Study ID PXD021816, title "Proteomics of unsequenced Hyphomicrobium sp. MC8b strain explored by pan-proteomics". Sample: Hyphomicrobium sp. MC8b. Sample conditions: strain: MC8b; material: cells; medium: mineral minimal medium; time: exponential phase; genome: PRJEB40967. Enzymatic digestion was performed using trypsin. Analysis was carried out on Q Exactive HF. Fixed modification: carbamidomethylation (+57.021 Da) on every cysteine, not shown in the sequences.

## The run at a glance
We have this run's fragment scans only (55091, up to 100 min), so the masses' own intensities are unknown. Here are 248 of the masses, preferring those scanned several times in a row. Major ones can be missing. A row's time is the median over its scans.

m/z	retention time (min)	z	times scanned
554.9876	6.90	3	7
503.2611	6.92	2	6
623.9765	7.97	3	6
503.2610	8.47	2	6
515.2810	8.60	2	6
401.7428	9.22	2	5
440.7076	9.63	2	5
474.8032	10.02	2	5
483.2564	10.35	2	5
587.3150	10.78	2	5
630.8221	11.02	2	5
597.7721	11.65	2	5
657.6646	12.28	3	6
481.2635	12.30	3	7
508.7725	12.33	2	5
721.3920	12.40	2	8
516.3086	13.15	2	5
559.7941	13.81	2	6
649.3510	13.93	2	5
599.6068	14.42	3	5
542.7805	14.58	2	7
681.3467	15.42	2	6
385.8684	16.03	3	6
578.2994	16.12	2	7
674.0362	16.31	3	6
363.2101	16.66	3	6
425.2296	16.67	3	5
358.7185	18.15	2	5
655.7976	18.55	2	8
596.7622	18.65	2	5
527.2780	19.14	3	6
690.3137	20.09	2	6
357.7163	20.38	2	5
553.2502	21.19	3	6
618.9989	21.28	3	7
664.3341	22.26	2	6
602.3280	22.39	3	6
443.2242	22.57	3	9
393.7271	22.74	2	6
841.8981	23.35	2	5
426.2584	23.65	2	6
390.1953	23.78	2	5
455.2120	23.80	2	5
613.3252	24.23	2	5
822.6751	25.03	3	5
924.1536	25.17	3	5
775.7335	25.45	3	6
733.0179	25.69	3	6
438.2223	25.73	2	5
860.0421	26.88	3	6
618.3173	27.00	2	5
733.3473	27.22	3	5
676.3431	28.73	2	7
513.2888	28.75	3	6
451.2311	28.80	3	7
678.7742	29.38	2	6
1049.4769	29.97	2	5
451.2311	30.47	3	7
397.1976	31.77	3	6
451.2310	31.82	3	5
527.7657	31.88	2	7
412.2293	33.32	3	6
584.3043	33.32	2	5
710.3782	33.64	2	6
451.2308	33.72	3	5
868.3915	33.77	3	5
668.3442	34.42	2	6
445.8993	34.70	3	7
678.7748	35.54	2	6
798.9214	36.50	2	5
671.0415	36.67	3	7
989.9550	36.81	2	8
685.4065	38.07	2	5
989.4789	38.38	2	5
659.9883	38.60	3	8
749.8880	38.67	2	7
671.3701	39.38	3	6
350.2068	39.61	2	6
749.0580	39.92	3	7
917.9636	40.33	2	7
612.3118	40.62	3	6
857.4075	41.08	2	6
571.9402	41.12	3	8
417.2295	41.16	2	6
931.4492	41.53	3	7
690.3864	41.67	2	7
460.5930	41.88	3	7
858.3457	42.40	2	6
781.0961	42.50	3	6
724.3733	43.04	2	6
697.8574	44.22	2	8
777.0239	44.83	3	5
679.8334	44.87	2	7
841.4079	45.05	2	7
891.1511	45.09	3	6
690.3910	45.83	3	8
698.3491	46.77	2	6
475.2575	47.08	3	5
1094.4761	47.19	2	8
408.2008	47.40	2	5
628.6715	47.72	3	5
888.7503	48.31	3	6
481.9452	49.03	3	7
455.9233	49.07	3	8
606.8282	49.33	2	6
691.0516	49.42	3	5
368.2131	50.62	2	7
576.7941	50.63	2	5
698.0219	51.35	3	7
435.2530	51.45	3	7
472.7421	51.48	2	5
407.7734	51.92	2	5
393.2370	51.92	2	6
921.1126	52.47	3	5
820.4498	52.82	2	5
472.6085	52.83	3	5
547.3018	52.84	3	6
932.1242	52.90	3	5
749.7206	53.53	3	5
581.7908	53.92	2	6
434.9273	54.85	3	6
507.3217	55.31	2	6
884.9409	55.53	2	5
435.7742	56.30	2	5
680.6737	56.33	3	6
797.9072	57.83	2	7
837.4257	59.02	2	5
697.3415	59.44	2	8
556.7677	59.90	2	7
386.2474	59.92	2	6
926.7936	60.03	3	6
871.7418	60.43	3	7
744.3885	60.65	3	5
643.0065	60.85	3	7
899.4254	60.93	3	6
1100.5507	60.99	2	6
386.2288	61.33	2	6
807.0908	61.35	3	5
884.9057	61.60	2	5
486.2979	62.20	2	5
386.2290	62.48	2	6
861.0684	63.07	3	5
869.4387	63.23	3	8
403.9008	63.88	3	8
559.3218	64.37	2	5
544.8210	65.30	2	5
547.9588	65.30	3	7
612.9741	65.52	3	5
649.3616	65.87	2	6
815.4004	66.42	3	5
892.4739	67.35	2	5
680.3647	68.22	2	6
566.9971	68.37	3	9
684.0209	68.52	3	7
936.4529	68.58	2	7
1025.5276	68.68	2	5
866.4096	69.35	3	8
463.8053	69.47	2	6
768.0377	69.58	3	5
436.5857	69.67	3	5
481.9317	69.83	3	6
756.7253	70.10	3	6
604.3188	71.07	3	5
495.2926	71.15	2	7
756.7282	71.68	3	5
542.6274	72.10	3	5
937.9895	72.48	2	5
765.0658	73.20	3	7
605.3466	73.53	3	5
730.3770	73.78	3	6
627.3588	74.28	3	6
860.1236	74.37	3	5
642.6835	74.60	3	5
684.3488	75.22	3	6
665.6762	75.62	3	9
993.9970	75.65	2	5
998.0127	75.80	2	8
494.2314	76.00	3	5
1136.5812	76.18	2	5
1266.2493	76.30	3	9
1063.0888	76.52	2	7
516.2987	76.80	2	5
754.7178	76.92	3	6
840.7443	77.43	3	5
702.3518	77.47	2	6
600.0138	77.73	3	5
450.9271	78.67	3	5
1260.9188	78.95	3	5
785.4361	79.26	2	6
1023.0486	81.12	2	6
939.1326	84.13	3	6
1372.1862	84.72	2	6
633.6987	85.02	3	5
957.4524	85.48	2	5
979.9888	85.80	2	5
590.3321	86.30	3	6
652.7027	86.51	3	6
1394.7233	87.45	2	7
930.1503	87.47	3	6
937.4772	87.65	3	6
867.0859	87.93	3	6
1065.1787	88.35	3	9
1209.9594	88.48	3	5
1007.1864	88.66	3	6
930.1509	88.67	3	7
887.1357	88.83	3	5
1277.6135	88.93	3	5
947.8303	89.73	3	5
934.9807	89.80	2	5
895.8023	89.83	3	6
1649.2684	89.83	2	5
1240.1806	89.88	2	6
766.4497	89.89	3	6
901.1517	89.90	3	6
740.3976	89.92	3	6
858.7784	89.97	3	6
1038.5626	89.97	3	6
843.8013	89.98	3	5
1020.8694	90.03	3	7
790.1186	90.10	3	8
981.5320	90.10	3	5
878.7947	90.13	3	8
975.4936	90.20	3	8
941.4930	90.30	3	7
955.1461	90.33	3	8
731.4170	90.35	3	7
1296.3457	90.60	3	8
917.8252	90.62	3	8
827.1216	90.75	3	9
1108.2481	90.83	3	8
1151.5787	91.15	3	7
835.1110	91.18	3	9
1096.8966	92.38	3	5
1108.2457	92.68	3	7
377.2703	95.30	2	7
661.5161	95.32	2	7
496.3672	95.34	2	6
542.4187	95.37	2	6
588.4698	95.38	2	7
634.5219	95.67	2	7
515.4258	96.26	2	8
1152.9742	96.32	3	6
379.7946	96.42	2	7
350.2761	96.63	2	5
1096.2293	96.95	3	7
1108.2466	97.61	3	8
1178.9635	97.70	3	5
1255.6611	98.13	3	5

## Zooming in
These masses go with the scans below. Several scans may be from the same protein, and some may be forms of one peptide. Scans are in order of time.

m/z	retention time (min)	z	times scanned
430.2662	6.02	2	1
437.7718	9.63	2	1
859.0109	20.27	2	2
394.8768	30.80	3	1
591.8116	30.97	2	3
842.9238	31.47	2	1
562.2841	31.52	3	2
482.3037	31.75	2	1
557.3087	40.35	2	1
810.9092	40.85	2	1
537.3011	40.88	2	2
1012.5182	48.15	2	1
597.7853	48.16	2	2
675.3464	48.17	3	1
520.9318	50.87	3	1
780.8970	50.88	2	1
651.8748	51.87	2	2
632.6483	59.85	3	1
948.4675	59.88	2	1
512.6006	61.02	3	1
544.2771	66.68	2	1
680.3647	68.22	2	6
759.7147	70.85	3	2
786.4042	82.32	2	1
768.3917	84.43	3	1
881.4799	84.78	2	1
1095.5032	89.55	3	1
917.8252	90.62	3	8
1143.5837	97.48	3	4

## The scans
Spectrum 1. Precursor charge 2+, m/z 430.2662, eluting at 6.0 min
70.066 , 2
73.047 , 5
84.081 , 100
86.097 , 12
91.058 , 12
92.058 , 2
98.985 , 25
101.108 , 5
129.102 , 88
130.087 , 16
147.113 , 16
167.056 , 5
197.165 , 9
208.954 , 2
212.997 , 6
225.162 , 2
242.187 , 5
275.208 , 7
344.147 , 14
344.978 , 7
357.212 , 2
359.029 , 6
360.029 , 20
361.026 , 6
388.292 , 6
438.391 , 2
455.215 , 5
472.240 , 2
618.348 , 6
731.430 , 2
Candidate sequences:
* KIDDLKK: 0.99
Protein: Uncharacterized protein (SAMN04488557_0637, A0A1I7MX69, Hyphomicrobium facile)
What each peak is:
* 84.081 = imm K-NH3
* 129.102 = y(1)-H2O
* 130.087 = y(1)-NH3
* 147.113 = y(1)
* 344.147 = internal-IDD
* 86.097 = imm L/I
* 275.208 = y(2)
* 388.292 = y(3)
* 618.348 = y(5)
* 242.187 = b(2)
* 101.108 = a(1)
* 455.215 = b(4)-NH3
* 357.212 = b(3)
* 731.430 = y(6)
* 225.162 = b(2)-NH3
* 472.240 = b(4)

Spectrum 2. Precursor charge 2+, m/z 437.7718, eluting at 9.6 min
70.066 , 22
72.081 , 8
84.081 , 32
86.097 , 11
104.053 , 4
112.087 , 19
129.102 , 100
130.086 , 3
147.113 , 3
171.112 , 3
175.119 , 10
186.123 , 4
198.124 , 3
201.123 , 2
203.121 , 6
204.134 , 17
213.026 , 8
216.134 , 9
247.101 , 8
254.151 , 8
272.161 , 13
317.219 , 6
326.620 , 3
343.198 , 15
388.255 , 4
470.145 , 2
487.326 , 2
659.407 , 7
Candidate sequences:
* SKATVAIGK: 0.99
Protein: Enoyl-CoA hydratase domain-containing protein 3, mitochondrial (SAMN04488557_1656, A0A1I7ND56, Hyphomicrobium facile)
What each peak is:
* 129.102 = y(1)-H2O
* 84.081 = imm K-NH3
* 204.134 = y(2)
* 343.198 = internal-ATVA
* 272.161 = internal-ATV
* 86.097 = imm L/I
* 216.134 = b(2)
* 254.151 = internal-ATV-H2O
* 72.081 = imm V
* 659.407 = y(7)
* 317.219 = y(3)
* 388.255 = y(4)
* 186.123 = y(2)-H2O
* 147.113 = y(1)
* 130.086 = y(1)-NH3
* 198.124 = b(2)-H2O
* 487.326 = y(5)

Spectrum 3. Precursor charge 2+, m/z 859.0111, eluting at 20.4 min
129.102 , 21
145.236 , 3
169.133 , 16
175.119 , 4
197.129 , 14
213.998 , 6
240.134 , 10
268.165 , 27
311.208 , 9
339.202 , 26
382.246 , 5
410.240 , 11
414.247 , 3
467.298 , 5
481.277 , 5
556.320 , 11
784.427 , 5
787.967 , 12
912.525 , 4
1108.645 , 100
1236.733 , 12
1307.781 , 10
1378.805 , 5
Candidate sequences: not identified

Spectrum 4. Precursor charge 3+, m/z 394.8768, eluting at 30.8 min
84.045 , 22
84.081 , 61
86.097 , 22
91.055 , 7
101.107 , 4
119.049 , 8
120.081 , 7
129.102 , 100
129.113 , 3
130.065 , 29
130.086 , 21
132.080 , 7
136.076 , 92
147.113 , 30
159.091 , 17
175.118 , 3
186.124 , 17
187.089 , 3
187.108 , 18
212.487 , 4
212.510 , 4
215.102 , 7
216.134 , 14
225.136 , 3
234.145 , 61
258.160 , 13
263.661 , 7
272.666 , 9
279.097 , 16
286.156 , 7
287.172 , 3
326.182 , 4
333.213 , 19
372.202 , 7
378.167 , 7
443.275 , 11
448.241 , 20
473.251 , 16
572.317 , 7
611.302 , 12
Candidate sequences:
* TGKWVYDVSK: 0.99
Protein: Methanol dehydrogenase [cytochrome c] subunit 2 (SAMN04488557_2196, A0A1I7NHA7, Hyphomicrobium facile)
What each peak is:
* 129.102 = y(1)-H2O
* 136.076 = imm Y
* 234.145 = y(2)
* 84.081 = imm K-NH3
* 147.113 = y(1)
* 130.086 = y(1)-NH3
* 448.241 = y(4)
* 333.213 = y(3)
* 187.108 = internal-VS
* 186.124 = internal-GK
* 159.091 = imm W
* 473.251 = b(4)
* 279.097 = internal-YD
* 216.134 = y(2)-H2O
* 258.160 = internal-WV-CO
* 611.302 = y(5)
* 372.202 = internal-GKW
* 286.156 = internal-WV
* 378.167 = internal-VYD
* 572.317 = b(5)
* 215.102 = internal-DV
* 101.107 = imm K
* 287.172 = b(3)

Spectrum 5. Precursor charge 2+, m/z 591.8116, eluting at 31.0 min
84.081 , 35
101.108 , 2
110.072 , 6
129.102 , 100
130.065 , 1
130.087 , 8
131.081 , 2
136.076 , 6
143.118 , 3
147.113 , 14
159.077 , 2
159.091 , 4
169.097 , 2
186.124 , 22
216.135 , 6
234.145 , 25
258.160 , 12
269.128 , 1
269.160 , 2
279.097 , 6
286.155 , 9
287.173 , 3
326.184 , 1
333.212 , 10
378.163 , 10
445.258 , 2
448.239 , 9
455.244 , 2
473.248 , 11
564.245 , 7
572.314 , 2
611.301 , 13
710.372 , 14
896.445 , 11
Same neutral mass as scan 4, in a different charge state and at about the same time. The peaks in common include that scan's b(3), b(4), b(5), y(1), y(2), y(3), y(4) and y(5).
Candidate sequences:
* TGKWVYDVSK: 0.99
Protein: Methanol dehydrogenase [cytochrome c] subunit 2 (SAMN04488557_2196, A0A1I7NHA7, Hyphomicrobium facile)
What each peak is:
* 129.102 = y(1)-H2O
* 84.081 = imm K-NH3
* 234.145 = y(2)
* 147.113 = y(1)
* 710.372 = y(6)
* 611.301 = y(5)
* 473.248 = b(4)
* 896.445 = y(7)
* 333.212 = y(3)
* 378.163 = internal-VYD
* 448.239 = y(4)
* 130.087 = y(1)-NH3
* 564.245 = internal-WVYD
* 216.135 = y(2)-H2O
* 136.076 = imm Y
* 159.091 = imm W
* 287.173 = b(3)
* 445.258 = a(4)
* 269.160 = b(3)-H2O
* 131.081 = a(2)
* 572.314 = b(5)
* 159.077 = b(2)
* 455.244 = b(4)-H2O
* 101.108 = imm K

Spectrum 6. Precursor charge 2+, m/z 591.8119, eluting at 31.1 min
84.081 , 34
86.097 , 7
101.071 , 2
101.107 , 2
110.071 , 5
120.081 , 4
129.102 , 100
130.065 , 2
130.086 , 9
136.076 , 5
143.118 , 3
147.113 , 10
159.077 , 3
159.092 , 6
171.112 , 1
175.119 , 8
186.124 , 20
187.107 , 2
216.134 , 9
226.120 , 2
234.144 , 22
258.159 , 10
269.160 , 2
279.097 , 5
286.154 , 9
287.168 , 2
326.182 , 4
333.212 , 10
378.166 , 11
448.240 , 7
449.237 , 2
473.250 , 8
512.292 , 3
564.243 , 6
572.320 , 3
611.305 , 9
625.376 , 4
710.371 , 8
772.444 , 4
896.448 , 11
The same precursor as scan 5 and at about the same time. The peaks in common include scan 5's b(5), y(1), y(2), y(3), y(4), y(5), y(6) and y(7).
Candidate sequences:
* TGKWVYDVSK: 0.99
Protein: Methanol dehydrogenase [cytochrome c] subunit 2 (SAMN04488557_2196, A0A1I7NHA7, Hyphomicrobium facile)
What each peak is:
* 129.102 = y(1)-H2O
* 84.081 = imm K-NH3
* 234.144 = y(2)
* 896.448 = y(7)
* 378.166 = internal-VYD
* 147.113 = y(1)
* 333.212 = y(3)
* 130.086 = y(1)-NH3
* 216.134 = y(2)-H2O
* 611.305 = y(5)
* 710.371 = y(6)
* 473.250 = b(4)
* 448.240 = y(4)
* 564.243 = internal-WVYD
* 159.092 = imm W
* 136.076 = imm Y
* 159.077 = b(2)
* 572.320 = b(5)
* 269.160 = b(3)-H2O
* 101.107 = imm K
* 287.168 = b(3)

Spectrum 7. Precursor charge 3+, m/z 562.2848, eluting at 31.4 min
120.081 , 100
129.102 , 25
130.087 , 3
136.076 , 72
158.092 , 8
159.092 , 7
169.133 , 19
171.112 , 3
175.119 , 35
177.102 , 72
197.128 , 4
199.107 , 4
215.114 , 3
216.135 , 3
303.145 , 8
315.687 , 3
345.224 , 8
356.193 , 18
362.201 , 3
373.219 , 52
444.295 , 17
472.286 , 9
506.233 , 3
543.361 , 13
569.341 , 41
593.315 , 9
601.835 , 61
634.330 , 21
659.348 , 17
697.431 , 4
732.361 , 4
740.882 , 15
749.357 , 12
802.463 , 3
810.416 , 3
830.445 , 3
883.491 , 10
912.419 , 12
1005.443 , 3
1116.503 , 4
Candidate sequences:
* GFYDYRGEKPVPTR: 0.99
Protein: 3-hydroxyacyl-CoA dehydrogenase NAD-binding protein (HYPDE_40953, N0B8A9, Hyphomicrobium denitrificans)
What each peak is:
* 120.081 = imm F
* 177.102 = a(2)
* 136.076 = imm Y
* 601.835 = y(10) 2+
* 373.219 = y(3)
* 569.341 = y(5)
* 175.119 = y(1)
* 169.133 = internal-PV-CO
* 356.193 = y(3)-NH3
* 659.348 = y(11) 2+
* 740.882 = y(12) 2+
* 883.491 = y(8)
* 593.315 = y(10)-NH3 2+
* 472.286 = y(4)
* 158.092 = y(1)-NH3
* 732.361 = y(12)-NH3 2+
* 199.107 = internal-PT
* 197.128 = internal-PV
* 1116.503 = b(9)
* 697.431 = y(6)
* 171.112 = internal-PT-CO
* 506.233 = internal-YRGE

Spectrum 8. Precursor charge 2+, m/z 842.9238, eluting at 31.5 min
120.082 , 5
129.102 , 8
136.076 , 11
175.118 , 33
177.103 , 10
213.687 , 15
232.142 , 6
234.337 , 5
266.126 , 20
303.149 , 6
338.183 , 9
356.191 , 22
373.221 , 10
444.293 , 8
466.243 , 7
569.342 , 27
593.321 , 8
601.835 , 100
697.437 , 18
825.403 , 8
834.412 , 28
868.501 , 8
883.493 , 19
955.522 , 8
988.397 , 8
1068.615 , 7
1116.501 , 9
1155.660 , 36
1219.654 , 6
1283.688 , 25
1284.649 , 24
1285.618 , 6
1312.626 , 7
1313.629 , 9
The same neutral mass as scan 7, in a different charge state and at about the same time. Recurring here: scan 7's b(9), y(1), y(3), y(5), y(6), y(8) and y(10) 2+.
Candidate sequences:
* GFYDYRGEKPVPTR: 0.90
Protein: 3-hydroxyacyl-CoA dehydrogenase NAD-binding protein (HYPDE_40953, N0B8A9, Hyphomicrobium denitrificans)
What each peak is:
* 601.835 = y(10) 2+
* 175.118 = y(1)
* 834.412 = precursor-NH3 2+
* 569.342 = y(5)
* 356.191 = y(3)-NH3
* 883.493 = y(8)
* 697.437 = y(6)
* 136.076 = imm Y
* 373.221 = y(3)
* 177.103 = a(2)
* 1116.501 = b(9)
* 1313.629 = b(11) iso1
* 988.397 = b(8)
* 593.321 = y(10)-NH3 2+
* 1312.626 = b(11)
* 120.082 = imm F

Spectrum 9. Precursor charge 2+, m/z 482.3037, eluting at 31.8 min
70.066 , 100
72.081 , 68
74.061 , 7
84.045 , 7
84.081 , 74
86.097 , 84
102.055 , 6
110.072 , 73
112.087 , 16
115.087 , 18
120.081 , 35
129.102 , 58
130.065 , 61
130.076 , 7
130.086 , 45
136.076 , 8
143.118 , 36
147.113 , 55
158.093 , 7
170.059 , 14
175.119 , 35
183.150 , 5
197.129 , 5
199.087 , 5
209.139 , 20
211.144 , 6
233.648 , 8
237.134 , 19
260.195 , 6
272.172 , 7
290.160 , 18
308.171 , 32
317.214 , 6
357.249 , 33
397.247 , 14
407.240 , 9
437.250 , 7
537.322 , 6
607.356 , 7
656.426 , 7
Candidate sequences:
* GLHVVTPLK: 0.99
Protein: Bifunctional non-homologous end joining protein LigD (SAMN04488557_1468, A0A1I7NBJ3, Hyphomicrobium facile)
What each peak is:
* 70.066 = imm P
* 86.097 = imm L/I
* 84.081 = imm K-NH3
* 110.072 = imm H
* 72.081 = imm V
* 129.102 = y(1)-H2O
* 147.113 = y(1)
* 130.086 = y(1)-NH3
* 143.118 = a(2)
* 357.249 = y(3)
* 308.171 = b(3)
* 209.139 = internal-HV-CO
* 237.134 = internal-HV
* 290.160 = b(3)-H2O
* 397.247 = y(7) 2+
* 407.240 = b(4)
* 656.426 = y(6)
* 437.250 = internal-HVVT
* 607.356 = b(6)
* 74.061 = imm T
* 211.144 = internal-PL
* 260.195 = y(2)
* 183.150 = internal-PL-CO

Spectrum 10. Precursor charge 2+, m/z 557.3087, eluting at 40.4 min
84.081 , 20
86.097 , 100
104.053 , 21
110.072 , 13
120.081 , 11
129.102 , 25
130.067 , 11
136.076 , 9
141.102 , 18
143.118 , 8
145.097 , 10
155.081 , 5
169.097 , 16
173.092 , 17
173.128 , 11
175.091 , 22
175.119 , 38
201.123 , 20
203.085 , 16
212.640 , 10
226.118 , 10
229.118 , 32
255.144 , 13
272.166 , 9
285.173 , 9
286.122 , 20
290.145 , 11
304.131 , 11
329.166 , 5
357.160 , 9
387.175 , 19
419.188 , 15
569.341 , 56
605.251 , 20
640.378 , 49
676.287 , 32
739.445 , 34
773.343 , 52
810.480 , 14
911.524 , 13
Candidate sequences:
* MATAVAPLSPR: 0.99
Protein: Bifunctional non-homologous end joining protein LigD (SAMN04488557_1468, A0A1I7NBJ3, Hyphomicrobium facile)
What each peak is:
* 86.097 = imm L/I
* 569.341 = y(5)
* 640.378 = y(6)
* 175.119 = y(1)
* 739.445 = y(7)
* 175.091 = a(2)
* 104.053 = imm M
* 201.123 = internal-LS
* 286.122 = b(3)-H2O
* 141.102 = internal-AP-CO
* 173.092 = internal-AT
* 169.097 = internal-AP
* 203.085 = b(2)
* 810.480 = y(8)
* 911.524 = y(9)
* 255.144 = y(2)-NH3
* 304.131 = b(3)
* 173.128 = internal-LS-CO
* 145.097 = internal-AT-CO
* 285.173 = y(5) 2+
* 272.166 = y(2)
* 357.160 = b(4)-H2O
* 155.081 = internal-AT-H2O
Looks chimeric with: IDLPAADEDR (2+, m/z 557.77): b(2) 229.118, y(2) 290.145, y(3) 419.188, y(5) 605.251, y(6) 676.287, y(7) 773.343

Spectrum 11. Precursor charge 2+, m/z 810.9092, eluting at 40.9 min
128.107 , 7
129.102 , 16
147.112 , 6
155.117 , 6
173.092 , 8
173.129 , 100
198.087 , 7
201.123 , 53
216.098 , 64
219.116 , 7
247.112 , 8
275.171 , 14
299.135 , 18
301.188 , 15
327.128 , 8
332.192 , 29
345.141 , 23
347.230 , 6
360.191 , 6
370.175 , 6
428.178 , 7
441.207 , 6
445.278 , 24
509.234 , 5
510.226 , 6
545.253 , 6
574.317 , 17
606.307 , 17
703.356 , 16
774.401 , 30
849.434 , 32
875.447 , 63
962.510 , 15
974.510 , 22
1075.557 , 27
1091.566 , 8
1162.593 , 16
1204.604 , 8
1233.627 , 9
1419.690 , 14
Candidate sequences: no confident match
Seems to contain ions of: TVTNETVTAEELGGAK (2+, m/z 810.41): y(1) 147.112, b(2) 201.123, y(3) 275.171, y(4) 332.192, y(5) 445.278, b(5) 545.253, y(6) 574.317, y(8) 774.401, y(9) 875.447, y(10) 974.510, y(11) 1075.557, y(12) 1204.604, y(14) 1419.690

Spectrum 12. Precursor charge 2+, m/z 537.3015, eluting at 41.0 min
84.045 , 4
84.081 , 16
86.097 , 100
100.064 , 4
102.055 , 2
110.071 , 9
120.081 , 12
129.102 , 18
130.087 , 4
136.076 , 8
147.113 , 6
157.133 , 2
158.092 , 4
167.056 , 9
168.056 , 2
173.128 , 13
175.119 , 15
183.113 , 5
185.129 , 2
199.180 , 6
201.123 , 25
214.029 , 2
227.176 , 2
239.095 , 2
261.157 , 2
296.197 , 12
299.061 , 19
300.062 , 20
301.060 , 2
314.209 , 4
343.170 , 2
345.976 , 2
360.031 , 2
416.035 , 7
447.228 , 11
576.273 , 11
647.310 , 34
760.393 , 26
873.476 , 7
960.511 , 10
Candidate sequences:
* ISILAESNAR: 0.99
What each peak is:
* 86.097 = imm L/I
* 647.310 = y(6)
* 760.393 = y(7)
* 201.123 = b(2)
* 175.119 = y(1)
* 173.128 = a(2)
* 296.197 = b(3)-H2O
* 447.228 = y(4)
* 576.273 = y(5)
* 960.511 = y(9)
* 873.476 = y(8)
* 199.180 = internal-IL-CO
* 183.113 = b(2)-H2O
* 84.045 = imm E-H2O
* 314.209 = b(3)
* 158.092 = y(1)-NH3
* 227.176 = internal-IL
* 102.055 = imm E
* 343.170 = y(3)-NH3
* 157.133 = internal-LA-CO
* 185.129 = internal-LA

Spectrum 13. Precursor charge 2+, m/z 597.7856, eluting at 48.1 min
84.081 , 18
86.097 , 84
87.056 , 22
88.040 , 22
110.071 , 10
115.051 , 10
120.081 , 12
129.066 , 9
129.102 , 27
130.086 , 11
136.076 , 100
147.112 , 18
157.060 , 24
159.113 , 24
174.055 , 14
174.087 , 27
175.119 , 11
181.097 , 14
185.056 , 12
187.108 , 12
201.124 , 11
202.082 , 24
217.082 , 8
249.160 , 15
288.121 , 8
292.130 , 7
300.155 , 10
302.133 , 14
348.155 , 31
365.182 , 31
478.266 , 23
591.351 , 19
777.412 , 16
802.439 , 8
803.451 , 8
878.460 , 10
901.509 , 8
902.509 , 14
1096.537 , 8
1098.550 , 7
Candidate sequences: none found

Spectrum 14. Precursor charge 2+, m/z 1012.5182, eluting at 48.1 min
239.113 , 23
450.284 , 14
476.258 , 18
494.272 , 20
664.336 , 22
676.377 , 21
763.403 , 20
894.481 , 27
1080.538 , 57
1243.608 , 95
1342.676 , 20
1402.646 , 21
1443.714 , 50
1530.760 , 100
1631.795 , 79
Candidate sequences:
* VGVHTSTVYGEFAPEFRK: 0.99
Protein: Oxygen-dependent coproporphyrinogen-III oxidase (hemF, A0A1I7MYA0, Hyphomicrobium facile)
What each peak is:
* 1530.760 = y(13)
* 1243.608 = y(10)
* 1631.795 = y(14)
* 1080.538 = y(9)
* 1443.714 = y(12)
* 894.481 = y(7)
* 239.113 = internal-HT
* 664.336 = b(7)-H2O
* 676.377 = y(5)
* 494.272 = b(5)
* 1342.676 = y(11)
* 763.403 = b(8)-H2O
* 476.258 = b(5)-H2O
* 450.284 = y(3)

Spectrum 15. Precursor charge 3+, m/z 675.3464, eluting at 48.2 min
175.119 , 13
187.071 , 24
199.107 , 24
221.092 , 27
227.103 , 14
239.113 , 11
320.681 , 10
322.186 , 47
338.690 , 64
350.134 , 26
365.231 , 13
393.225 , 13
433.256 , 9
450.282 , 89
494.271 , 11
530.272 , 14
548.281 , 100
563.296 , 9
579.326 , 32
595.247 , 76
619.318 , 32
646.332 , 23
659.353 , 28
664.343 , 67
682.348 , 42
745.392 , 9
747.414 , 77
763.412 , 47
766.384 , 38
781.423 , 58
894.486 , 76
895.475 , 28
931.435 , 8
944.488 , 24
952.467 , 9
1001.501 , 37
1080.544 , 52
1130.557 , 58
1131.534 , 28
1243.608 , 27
The same neutral mass as scan 14, at another charge and at about the same time. The peaks in common include that scan's b(5), y(3), y(7), y(9) and y(10).
Candidate sequences:
* VGVHTSTVYGEFAPEFRK: 0.99
Protein: Oxygen-dependent coproporphyrinogen-III oxidase (hemF, A0A1I7MYA0, Hyphomicrobium facile)
What each peak is:
* 450.282 = y(3)
* 747.414 = y(6)
* 894.486 = y(7)
* 664.343 = b(7)-H2O
* 338.690 = y(5) 2+
* 781.423 = b(8)
* 1130.557 = b(11)
* 1080.544 = y(9)
* 763.412 = b(8)-H2O
* 682.348 = b(7)
* 1001.501 = b(10)
* 579.326 = y(4)
* 659.353 = y(5)-NH3
* 221.092 = internal-YG
* 1243.608 = y(10)
* 350.134 = internal-YGE
* 199.107 = internal-PE-CO
* 187.071 = internal-GE
* 944.488 = b(9)
* 227.103 = internal-PE
* 530.272 = internal-PEFR
* 365.231 = a(4)
* 393.225 = b(4)
* 494.271 = b(5)
* 239.113 = internal-HT
* 563.296 = b(6)-H2O
* 433.256 = y(3)-NH3

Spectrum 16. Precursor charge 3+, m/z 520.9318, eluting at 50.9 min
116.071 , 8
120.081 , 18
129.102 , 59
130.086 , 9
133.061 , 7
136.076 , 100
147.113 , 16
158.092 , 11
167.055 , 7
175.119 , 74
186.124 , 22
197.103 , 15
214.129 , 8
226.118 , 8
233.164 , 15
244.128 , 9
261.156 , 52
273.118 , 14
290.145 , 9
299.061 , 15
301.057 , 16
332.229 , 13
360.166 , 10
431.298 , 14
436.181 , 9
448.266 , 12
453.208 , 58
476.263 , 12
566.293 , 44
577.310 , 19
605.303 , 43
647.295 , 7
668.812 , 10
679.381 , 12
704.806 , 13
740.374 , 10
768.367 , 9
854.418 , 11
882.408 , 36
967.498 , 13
Candidate sequences:
* GRYVEYNLLYDR: 0.99
Protein: Oxygen-dependent coproporphyrinogen-III oxidase (hemF, A0A1I7MYA0, Hyphomicrobium facile)
What each peak is:
* 136.076 = imm Y
* 175.119 = y(1)
* 453.208 = y(3)
* 566.293 = y(4)
* 605.303 = b(5)
* 882.408 = b(7)
* 577.310 = a(5)
* 197.103 = b(2)-NH3
* 273.118 = y(2)-NH3
* 448.266 = a(4)
* 679.381 = y(5)
* 476.263 = b(4)
* 854.418 = a(7)
* 158.092 = y(1)-NH3
* 360.166 = b(3)-NH3
* 740.374 = a(6)
* 290.145 = y(2)
* 436.181 = y(3)-NH3
* 768.367 = b(6)
* 214.129 = b(2)

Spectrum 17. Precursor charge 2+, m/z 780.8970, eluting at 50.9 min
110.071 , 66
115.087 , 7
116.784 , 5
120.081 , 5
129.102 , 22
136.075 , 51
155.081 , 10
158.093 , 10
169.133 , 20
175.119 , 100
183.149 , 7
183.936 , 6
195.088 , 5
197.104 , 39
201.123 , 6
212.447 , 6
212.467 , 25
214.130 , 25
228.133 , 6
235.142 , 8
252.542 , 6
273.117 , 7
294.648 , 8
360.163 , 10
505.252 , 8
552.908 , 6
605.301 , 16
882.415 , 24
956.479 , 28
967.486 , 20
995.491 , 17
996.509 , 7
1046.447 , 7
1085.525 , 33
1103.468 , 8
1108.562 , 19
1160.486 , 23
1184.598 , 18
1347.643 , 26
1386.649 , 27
The same neutral mass as scan 16, in a different charge state and at about the same time. The peaks in common include that scan's b(2), b(5), b(7) and y(1).
Candidate sequences:
* GRYVEYNLLYDR: 0.99
Protein: Oxygen-dependent coproporphyrinogen-III oxidase (hemF, A0A1I7MYA0, Hyphomicrobium facile)
What each peak is:
* 175.119 = y(1)
* 136.075 = imm Y
* 197.104 = b(2)-NH3
* 1085.525 = y(8)
* 956.479 = y(7)
* 1386.649 = b(11)
* 1347.643 = y(10)
* 214.130 = b(2)
* 882.415 = b(7)
* 1108.562 = b(9)
* 1184.598 = y(9)
* 995.491 = b(8)
* 605.301 = b(5)
* 360.163 = b(3)-NH3
* 158.093 = y(1)-NH3
* 273.117 = y(2)-NH3
* 228.133 = internal-NL

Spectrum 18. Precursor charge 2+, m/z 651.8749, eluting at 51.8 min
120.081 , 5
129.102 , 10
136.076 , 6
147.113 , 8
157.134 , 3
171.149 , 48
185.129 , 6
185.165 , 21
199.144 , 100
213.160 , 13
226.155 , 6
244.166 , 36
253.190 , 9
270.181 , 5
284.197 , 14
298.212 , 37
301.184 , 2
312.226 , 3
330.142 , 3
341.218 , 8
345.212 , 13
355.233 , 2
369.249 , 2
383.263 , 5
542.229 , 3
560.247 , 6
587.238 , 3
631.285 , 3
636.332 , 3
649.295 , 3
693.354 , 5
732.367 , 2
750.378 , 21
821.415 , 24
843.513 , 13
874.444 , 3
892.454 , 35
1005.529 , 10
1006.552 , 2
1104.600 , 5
Candidate sequences:
* VVVIAAGGGSFTPK: 0.99
What each peak is:
* 199.144 = b(2)
* 171.149 = a(2)
* 298.212 = b(3)
* 244.166 = y(2)
* 892.454 = y(10)
* 821.415 = y(9)
* 185.165 = internal-VI-CO
* 750.378 = y(8)
* 284.197 = internal-VIA
* 345.212 = y(3)
* 213.160 = internal-VI
* 129.102 = y(1)-H2O
* 1005.529 = y(11)
* 147.113 = y(1)
* 226.155 = y(2)-H2O
* 185.129 = internal-IA
* 1104.600 = y(12)
* 120.081 = imm F
* 693.354 = y(7)
* 383.263 = internal-VVIA
* 874.444 = y(10)-H2O
* 312.226 = internal-VVI
* 636.332 = y(6)
* 157.134 = internal-IA-CO
* 355.233 = internal-VIAA
* 732.367 = y(8)-H2O

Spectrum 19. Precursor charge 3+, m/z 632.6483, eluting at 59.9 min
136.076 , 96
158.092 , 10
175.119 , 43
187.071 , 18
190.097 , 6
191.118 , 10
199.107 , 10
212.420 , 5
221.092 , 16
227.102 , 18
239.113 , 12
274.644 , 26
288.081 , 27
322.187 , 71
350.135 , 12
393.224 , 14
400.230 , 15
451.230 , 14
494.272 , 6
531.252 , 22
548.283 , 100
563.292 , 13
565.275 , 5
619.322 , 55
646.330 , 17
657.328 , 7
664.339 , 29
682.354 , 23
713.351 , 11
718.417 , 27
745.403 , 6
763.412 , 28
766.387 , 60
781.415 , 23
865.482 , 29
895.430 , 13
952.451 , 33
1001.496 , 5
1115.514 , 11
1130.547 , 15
Against scan 15, the neutral mass is about 128.09 Da lighter. Recurring here: that scan's b(4), b(5), b(7), b(8), b(10) and b(11). Moved by the same mass, divided by the ion's charge: that scan's y(3) to 322.187 (y(2) here), y(4) to 451.230 (y(3) here), y(5) 2+ to 274.644 (y(4) 2+ here), y(6) to 619.322 (y(5) here), y(7) to 766.387 (y(6) here).
Candidate sequences:
* VGVHTSTVYGEFAPEFR: 0.99
Protein: Oxygen-dependent coproporphyrinogen-III oxidase (hemF, A0A1I7MYA0, Hyphomicrobium facile)
What each peak is:
* 548.283 = y(4)
* 136.076 = imm Y
* 322.187 = y(2)
* 766.387 = y(6)
* 619.322 = y(5)
* 175.119 = y(1)
* 952.451 = y(8)
* 664.339 = b(7)-H2O
* 763.412 = b(8)-H2O
* 274.644 = y(4) 2+
* 682.354 = b(7)
* 781.415 = b(8)
* 531.252 = y(4)-NH3
* 227.102 = internal-PE
* 187.071 = internal-GE
* 221.092 = internal-YG
* 1130.547 = b(11)
* 451.230 = y(3)
* 393.224 = b(4)
* 563.292 = b(6)-H2O
* 895.430 = y(7)
* 239.113 = internal-HT
* 350.135 = internal-YGE
* 1115.514 = y(9)
* 199.107 = internal-PE-CO
* 158.092 = y(1)-NH3
* 494.272 = b(5)
* 1001.496 = b(10)

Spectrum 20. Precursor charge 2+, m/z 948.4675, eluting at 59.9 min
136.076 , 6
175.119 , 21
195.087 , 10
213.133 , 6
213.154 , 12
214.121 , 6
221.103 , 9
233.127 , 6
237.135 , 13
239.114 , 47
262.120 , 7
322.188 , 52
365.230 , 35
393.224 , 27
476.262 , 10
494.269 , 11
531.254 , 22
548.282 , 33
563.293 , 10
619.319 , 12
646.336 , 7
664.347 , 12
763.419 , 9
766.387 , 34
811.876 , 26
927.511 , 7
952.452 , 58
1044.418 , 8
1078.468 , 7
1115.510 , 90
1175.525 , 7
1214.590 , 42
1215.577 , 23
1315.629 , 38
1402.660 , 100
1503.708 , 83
The same neutral mass as scan 19, at another charge and at about the same time. The peaks in common include that scan's b(5), y(1), y(2), y(4), y(5), y(6), y(8) and y(9).
Candidate sequences:
* VGVHTSTVYGEFAPEFR: 0.99
Protein: Oxygen-dependent coproporphyrinogen-III oxidase (hemF, A0A1I7MYA0, Hyphomicrobium facile)
What each peak is:
* 1402.660 = y(12)
* 1115.510 = y(9)
* 1503.708 = y(13)
* 952.452 = y(8)
* 322.188 = y(2)
* 239.114 = internal-HT
* 1214.590 = y(10)
* 1315.629 = y(11)
* 365.230 = a(4)
* 766.387 = y(6)
* 548.282 = y(4)
* 393.224 = b(4)
* 811.876 = y(14)-H2O 2+
* 531.254 = y(4)-NH3
* 175.119 = y(1)
* 237.135 = internal-VH
* 619.319 = y(5)
* 664.347 = b(7)-H2O
* 494.269 = b(5)
* 476.262 = b(5)-H2O
* 563.293 = b(6)-H2O
* 221.103 = internal-HT-H2O
* 136.076 = imm Y

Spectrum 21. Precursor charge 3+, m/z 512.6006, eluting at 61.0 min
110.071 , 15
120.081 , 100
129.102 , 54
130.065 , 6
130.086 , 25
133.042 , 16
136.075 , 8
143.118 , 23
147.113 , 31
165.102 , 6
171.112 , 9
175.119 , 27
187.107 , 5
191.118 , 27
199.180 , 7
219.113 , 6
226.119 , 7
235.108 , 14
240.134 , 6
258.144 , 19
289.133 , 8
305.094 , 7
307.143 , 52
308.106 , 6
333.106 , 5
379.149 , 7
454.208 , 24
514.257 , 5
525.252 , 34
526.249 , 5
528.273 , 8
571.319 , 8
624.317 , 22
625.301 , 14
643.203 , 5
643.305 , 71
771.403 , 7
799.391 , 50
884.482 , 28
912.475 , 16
Candidate sequences:
* ERLEN[+0.9840]VGLVAFCK: 0.99
Protein: Bifunctional non-homologous end joining protein LigD (SAMN04488557_1468, A0A1I7NBJ3, Hyphomicrobium facile)
What each peak is:
* 120.081 = imm F
* 643.305 = b(5)
* 129.102 = y(1)-H2O
* 307.143 = y(2)
* 799.391 = b(7)
* 525.252 = y(4)
* 147.113 = y(1)
* 884.482 = a(8)
* 191.118 = b(3)-H2O 2+
* 130.086 = y(1)-NH3
* 454.208 = y(3)
* 143.118 = internal-GL-CO
* 624.317 = y(5)
* 912.475 = b(8)
* 133.042 = imm C(cam)
* 625.301 = b(5)-H2O
* 171.112 = internal-GL
* 289.133 = y(2)-H2O
* 528.273 = b(4)
* 771.403 = a(7)
* 219.113 = internal-AF
* 308.106 = internal-FC

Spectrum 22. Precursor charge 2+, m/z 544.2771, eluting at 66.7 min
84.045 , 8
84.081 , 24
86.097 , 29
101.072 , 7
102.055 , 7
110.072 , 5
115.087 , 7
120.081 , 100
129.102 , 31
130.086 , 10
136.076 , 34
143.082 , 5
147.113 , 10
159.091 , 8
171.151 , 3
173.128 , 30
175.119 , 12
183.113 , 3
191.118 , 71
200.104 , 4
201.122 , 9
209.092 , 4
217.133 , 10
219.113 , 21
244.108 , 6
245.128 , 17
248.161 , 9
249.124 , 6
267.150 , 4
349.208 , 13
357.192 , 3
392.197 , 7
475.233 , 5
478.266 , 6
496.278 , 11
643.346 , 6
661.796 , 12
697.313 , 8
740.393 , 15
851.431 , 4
Candidate sequences:
* AFEPFFTTK: 0.99
Protein: Sensor protein FixL (HYPDE_23008, N0B057, Hyphomicrobium denitrificans)
What each peak is:
* 120.081 = imm F
* 191.118 = a(2)
* 129.102 = y(1)-H2O
* 84.081 = imm K-NH3
* 219.113 = b(2)
* 245.128 = internal-PF
* 740.393 = y(6)
* 349.208 = y(3)
* 496.278 = y(4)
* 217.133 = internal-PF-CO
* 130.086 = y(1)-NH3
* 147.113 = y(1)
* 248.161 = y(2)
* 84.045 = imm E-H2O
* 392.197 = internal-PFF
* 102.055 = imm E
* 478.266 = y(4)-H2O
* 249.124 = internal-FT
* 643.346 = y(5)
* 851.431 = y(7)-H2O

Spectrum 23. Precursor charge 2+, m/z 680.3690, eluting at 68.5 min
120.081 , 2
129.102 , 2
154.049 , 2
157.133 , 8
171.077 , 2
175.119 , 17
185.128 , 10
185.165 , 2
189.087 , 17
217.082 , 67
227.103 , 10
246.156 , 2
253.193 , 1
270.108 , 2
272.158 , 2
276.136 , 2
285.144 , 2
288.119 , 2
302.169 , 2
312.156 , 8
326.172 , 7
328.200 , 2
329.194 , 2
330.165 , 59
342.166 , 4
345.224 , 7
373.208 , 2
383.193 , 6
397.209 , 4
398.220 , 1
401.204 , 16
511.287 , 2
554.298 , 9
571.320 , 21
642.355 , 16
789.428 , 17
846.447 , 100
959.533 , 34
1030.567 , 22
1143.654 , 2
Candidate sequences:
* ITDALGRTEEVR: 0.80
* other: 0.20
Protein: Protein ApaG (apaG, A0A1I7MTH7, Hyphomicrobium facile), if the peptide is right
What each peak is:
* 846.447 = y(7)
* 217.082 = internal-TD
* 330.165 = b(3)
* 959.533 = y(8)
* 1030.567 = y(9)
* 571.320 = b(6)
* 789.428 = y(6)
* 189.087 = internal-TD-CO
* 175.119 = y(1)
* 401.204 = b(4)
* 185.128 = internal-AL
* 157.133 = internal-AL-CO
* 312.156 = b(3)-H2O
* 383.193 = b(4)-H2O
* 302.169 = a(3)
* 288.119 = internal-TDA
* 270.108 = internal-TDA-H2O
* 373.208 = a(4)

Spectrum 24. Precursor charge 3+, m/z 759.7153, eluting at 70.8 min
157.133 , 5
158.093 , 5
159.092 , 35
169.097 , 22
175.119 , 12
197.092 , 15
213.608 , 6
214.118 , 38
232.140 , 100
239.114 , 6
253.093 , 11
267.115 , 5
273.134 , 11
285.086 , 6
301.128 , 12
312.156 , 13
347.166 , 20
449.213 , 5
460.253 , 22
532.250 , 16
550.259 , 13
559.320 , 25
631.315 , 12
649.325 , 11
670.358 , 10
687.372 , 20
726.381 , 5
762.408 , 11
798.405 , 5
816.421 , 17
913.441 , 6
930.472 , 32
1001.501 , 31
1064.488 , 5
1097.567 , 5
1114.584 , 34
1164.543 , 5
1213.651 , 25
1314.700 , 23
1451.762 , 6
Candidate sequences:
* VNWDPVDHTVLANEQVIDGR: 0.99
What each peak is:
* 232.140 = y(2)
* 214.118 = b(2)
* 159.092 = imm W
* 1114.584 = y(10)
* 930.472 = y(8)
* 1001.501 = y(9)
* 1213.651 = y(11)
* 559.320 = y(5)
* 1314.700 = y(12)
* 460.253 = y(4)
* 687.372 = y(6)
* 347.166 = y(3)
* 816.421 = y(7)
* 197.092 = b(2)-NH3
* 312.156 = internal-DPV
* 550.259 = internal-PVDHT
* 175.119 = y(1)
* 301.128 = internal-NW
* 649.325 = internal-PVDHTV
* 273.134 = internal-NW-CO
* 253.093 = internal-DH
* 670.358 = y(6)-NH3
* 913.441 = y(8)-NH3
* 239.114 = internal-HT
* 1451.762 = y(13)
* 1064.488 = b(9)
* 449.213 = internal-PVDH
* 1097.567 = y(10)-NH3
* 158.093 = y(1)-NH3
* 798.405 = y(7)-H2O
* 726.381 = y(13) 2+

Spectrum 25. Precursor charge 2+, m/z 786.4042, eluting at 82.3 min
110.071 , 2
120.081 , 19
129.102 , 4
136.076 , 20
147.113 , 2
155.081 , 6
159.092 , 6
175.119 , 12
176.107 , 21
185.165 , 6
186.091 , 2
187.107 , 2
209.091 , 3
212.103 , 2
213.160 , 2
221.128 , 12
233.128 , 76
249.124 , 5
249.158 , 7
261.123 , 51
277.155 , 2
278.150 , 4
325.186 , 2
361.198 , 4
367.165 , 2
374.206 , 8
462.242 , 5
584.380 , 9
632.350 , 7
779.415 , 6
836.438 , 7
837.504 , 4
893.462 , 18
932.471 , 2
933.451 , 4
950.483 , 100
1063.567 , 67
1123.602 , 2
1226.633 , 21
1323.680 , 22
Candidate sequences: no reliable match

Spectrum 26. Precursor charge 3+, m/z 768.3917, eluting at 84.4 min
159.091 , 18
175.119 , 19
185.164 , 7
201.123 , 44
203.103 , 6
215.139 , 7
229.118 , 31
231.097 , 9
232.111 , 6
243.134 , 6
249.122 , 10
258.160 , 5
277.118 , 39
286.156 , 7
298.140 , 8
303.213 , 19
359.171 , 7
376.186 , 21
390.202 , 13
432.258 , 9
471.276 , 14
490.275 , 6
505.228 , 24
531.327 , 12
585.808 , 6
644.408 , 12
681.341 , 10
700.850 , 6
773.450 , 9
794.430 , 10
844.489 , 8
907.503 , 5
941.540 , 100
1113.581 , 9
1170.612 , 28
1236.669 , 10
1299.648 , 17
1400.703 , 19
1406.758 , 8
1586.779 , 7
Candidate sequences:
* DLFEIVWTEGGDPAEIVEKR: 0.99
What each peak is:
* 941.540 = y(8)
* 201.123 = a(2)
* 277.118 = internal-FE
* 229.118 = b(2)
* 1170.612 = y(11)
* 505.228 = b(4)
* 376.186 = b(3)
* 303.213 = y(2)
* 175.119 = y(1)
* 1400.703 = y(13)
* 159.091 = imm W
* 1299.648 = y(12)
* 471.276 = y(8) 2+
* 390.202 = internal-LFE
* 531.327 = y(4)
* 644.408 = y(5)
* 249.122 = internal-FE-CO
* 773.450 = y(6)
* 231.097 = internal-TE
* 1113.581 = y(10)
* 432.258 = y(3)
* 844.489 = y(7)
* 298.140 = internal-PAE
* 286.156 = internal-VW
* 215.139 = internal-EI-CO
* 1586.779 = y(14)
* 585.808 = y(11) 2+
* 243.134 = internal-EI
* 700.850 = y(13) 2+
* 203.103 = internal-TE-CO
* 258.160 = internal-VW-CO

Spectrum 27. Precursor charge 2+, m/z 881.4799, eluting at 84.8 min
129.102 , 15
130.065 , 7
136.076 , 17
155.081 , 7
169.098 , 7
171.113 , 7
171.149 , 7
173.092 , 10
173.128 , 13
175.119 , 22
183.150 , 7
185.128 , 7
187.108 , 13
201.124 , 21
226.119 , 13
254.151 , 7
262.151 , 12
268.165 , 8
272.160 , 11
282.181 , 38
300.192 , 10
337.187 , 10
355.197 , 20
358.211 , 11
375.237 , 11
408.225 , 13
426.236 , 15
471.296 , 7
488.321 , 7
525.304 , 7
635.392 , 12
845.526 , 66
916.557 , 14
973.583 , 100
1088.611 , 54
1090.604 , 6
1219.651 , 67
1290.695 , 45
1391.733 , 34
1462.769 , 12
Candidate sequences:
* VSLATAMDGAPIFLISR: 0.99
Protein: Uncharacterized protein (HYPDE_25138, N0B3B6, Hyphomicrobium denitrificans)
What each peak is:
* 973.583 = y(9)
* 1219.651 = y(11)
* 845.526 = y(7)
* 1088.611 = y(10)
* 1290.695 = y(12)
* 282.181 = b(3)-H2O
* 1391.733 = y(13)
* 175.119 = y(1)
* 201.124 = internal-SL
* 916.557 = y(8)
* 173.128 = internal-SL-CO
* 187.108 = b(2)
* 226.119 = internal-GAP
* 262.151 = y(2)
* 1462.769 = y(14)
* 635.392 = y(5)
* 375.237 = y(3)
* 358.211 = y(3)-NH3
* 272.160 = internal-SLA
* 173.092 = internal-AT
* 300.192 = b(3)
* 488.321 = y(4)
* 155.081 = internal-AT-H2O
* 169.098 = b(2)-H2O
* 185.128 = internal-LA
* 471.296 = y(4)-NH3
* 254.151 = internal-SLA-H2O
* 525.304 = b(6)-H2O

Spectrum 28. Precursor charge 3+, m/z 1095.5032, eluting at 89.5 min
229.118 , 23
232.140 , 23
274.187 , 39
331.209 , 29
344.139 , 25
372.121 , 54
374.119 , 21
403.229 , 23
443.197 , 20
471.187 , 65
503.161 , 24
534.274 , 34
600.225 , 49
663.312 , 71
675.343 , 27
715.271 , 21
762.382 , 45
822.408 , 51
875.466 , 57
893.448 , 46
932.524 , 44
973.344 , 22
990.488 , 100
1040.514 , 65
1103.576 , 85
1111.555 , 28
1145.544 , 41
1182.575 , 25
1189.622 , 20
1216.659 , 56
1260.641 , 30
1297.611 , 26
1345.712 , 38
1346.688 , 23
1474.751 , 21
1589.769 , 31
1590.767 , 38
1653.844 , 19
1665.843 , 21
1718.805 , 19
Candidate sequences:
* GVGGIFYDYLTPSDAEGGWDAAFAFTQDVGR via the M+2 peak: 0.90
Protein: Oxygen-dependent coproporphyrinogen-III oxidase (hemF, A0A1I7MYA0, Hyphomicrobium facile)
What each peak is:
* 1040.514 = y(9)
* 822.408 = y(7)
* 893.448 = y(8)
* 331.209 = y(3)
* 1111.555 = y(10)
* 675.343 = y(6)
* 1297.611 = y(12)
* 1182.575 = y(11)
* 232.140 = y(2)

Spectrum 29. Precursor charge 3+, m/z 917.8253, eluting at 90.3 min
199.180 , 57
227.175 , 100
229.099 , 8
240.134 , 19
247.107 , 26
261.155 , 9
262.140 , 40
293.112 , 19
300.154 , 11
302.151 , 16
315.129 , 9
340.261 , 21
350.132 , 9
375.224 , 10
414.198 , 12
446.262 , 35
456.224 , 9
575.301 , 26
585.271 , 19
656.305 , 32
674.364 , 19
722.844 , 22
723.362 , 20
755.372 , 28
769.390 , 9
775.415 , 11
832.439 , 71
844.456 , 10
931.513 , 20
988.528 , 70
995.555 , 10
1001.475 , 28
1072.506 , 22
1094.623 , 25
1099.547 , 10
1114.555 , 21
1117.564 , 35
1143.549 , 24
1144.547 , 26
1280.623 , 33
Candidate sequences:
* ILLPMINEAVYTLYEGVGTVEAIDK: 0.99
Protein: 3-hydroxyacyl-CoA dehydrogenase NAD-binding protein (HYPDE_40953, N0B8A9, Hyphomicrobium denitrificans)
What each peak is:
* 227.175 = b(2)
* 832.439 = y(8)
* 988.528 = y(10)
* 199.180 = a(2)
* 262.140 = y(2)
* 446.262 = y(4)
* 1117.564 = y(11)
* 1280.623 = y(12)
* 656.305 = internal-PMINEA
* 575.301 = y(5)
* 1094.623 = b(10)
* 340.261 = b(3)
* 931.513 = y(9)
* 585.271 = internal-PMINE
* 674.364 = y(6)
* 293.112 = internal-YE
* 414.198 = internal-NEAV
* 300.154 = internal-EAV
* 775.415 = y(7)
* 995.555 = b(9)
* 375.224 = y(3)
* 1099.547 = y(11)-H2O
* 350.132 = internal-YEG
* 456.224 = internal-PMIN
* 315.129 = internal-NEA
* 229.099 = internal-PM

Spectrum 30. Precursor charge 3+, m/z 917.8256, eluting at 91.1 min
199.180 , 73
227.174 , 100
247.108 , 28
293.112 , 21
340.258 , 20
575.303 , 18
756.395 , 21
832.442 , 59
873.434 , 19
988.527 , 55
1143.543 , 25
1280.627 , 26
Same precursor as scan 29. Shared peaks include scan 29's b(2), b(3), y(5), y(8), y(10) and y(12).
Candidate sequences:
* ILLPMINEAVYTLYEGVGTVEAIDK: 0.90
Protein: 3-hydroxyacyl-CoA dehydrogenase NAD-binding protein (HYPDE_40953, N0B8A9, Hyphomicrobium denitrificans)
What each peak is:
* 227.174 = b(2)
* 199.180 = a(2)
* 832.442 = y(8)
* 988.527 = y(10)
* 1280.627 = y(12)
* 293.112 = internal-YE
* 340.258 = b(3)
* 575.303 = y(5)

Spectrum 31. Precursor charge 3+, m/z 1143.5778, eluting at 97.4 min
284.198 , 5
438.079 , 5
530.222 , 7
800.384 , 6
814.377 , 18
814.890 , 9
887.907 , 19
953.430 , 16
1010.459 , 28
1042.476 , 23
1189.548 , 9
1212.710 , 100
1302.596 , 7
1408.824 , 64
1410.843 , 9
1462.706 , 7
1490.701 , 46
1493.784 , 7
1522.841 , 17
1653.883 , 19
Candidate sequences:
* LAAGTDRP[+15.9949]EDFIGMHFMNPVPLMELVELIR via the M+1 peak: 0.90
Protein: 3-hydroxyacyl-CoA dehydrogenase NAD-binding protein (HYPDE_40953, N0B8A9, Hyphomicrobium denitrificans)
What each peak is:
* 1212.710 = y(10)
* 1408.824 = y(12)
* 1490.701 = b(14)
* 1010.459 = b(18) 2+
* 1042.476 = b(10)
* 887.907 = b(16) 2+
* 1653.883 = y(14)
* 814.377 = b(15) 2+
* 1522.841 = y(13)
* 953.430 = b(17) 2+
* 1189.548 = b(11)

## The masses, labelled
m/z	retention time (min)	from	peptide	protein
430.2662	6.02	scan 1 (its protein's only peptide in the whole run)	KIDDLKK	Uncharacterized protein (A0A1I7MX69) (rests on one peptide)
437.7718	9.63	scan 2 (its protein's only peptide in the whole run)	SKATVAIGK	Enoyl-CoA hydratase domain-containing protein 3, mitochondrial (A0A1I7ND56) (rests on one peptide)
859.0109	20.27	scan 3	unknown	-
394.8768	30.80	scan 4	TGKWVYDVSK	Methanol dehydrogenase [cytochrome c] subunit 2 (A0A1I7NHA7)
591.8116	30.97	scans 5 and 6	TGKWVYDVSK	Methanol dehydrogenase [cytochrome c] subunit 2 (A0A1I7NHA7)
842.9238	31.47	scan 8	GFYDYRGEKPVPTR	3-hydroxyacyl-CoA dehydrogenase NAD-binding protein (N0B8A9)
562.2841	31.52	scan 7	GFYDYRGEKPVPTR	3-hydroxyacyl-CoA dehydrogenase NAD-binding protein (N0B8A9)
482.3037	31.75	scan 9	GLHVVTPLK	Bifunctional non-homologous end joining protein LigD (A0A1I7NBJ3)
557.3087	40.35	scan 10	MATAVAPLSPR	Bifunctional non-homologous end joining protein LigD (A0A1I7NBJ3)
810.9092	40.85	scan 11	unknown	-
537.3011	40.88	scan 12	ISILAESNAR	-
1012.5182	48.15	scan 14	VGVHTSTVYGEFAPEFRK	hemF
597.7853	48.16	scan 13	unknown	-
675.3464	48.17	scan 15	VGVHTSTVYGEFAPEFRK	hemF
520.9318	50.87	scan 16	GRYVEYNLLYDR	hemF
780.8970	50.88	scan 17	GRYVEYNLLYDR	hemF
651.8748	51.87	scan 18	VVVIAAGGGSFTPK	-
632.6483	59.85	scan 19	VGVHTSTVYGEFAPEFR	hemF
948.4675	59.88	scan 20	VGVHTSTVYGEFAPEFR	hemF
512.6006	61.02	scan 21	ERLEN[+0.9840]VGLVAFCK	Bifunctional non-homologous end joining protein LigD (A0A1I7NBJ3)
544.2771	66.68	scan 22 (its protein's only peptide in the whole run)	AFEPFFTTK	Sensor protein FixL (N0B057) (rests on one peptide)
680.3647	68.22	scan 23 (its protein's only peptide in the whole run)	ITDALGRTEEVR (uncertain)	apaG, if the peptide is right (rests on one peptide)
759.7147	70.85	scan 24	VNWDPVDHTVLANEQVIDGR	-
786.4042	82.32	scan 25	unknown	-
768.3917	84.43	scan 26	DLFEIVWTEGGDPAEIVEKR	-
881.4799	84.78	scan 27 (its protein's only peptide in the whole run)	VSLATAMDGAPIFLISR	Uncharacterized protein (N0B3B6) (rests on one peptide)
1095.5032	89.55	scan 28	GVGGIFYDYLTPSDAEGGWDAAFAFTQDVGR via the M+2 peak	hemF
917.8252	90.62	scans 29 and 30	ILLPMINEAVYTLYEGVGTVEAIDK	3-hydroxyacyl-CoA dehydrogenase NAD-binding protein (N0B8A9)
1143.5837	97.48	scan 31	LAAGTDRP[+15.9949]EDFIGMHFMNPVPLMELVELIR via the M+1 peak	3-hydroxyacyl-CoA dehydrogenase NAD-binding protein (N0B8A9)

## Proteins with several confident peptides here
- Scans 7, 8, 29, 30 and 31: 3 peptides of 3-hydroxyacyl-CoA dehydrogenase NAD-binding protein (HYPDE_40953, N0B8A9, Hyphomicrobium denitrificans). These scans cover residues 144-173, 210-234 and 296-309 of its 309 residues.
- Scans 9, 10 and 21: 3 peptides of Bifunctional non-homologous end joining protein LigD (SAMN04488557_1468, A0A1I7NBJ3, Hyphomicrobium facile). These scans cover residues 410-422, 428-436 and 490-500 of its 560 residues.
- Scans 14, 15, 16, 17, 19, 20 and 28: 4 peptides of Oxygen-dependent coproporphyrinogen-III oxidase (hemF, A0A1I7MYA0, Hyphomicrobium facile). These scans cover residues 82-99, 204-234 and 265-276 of its 302 residues.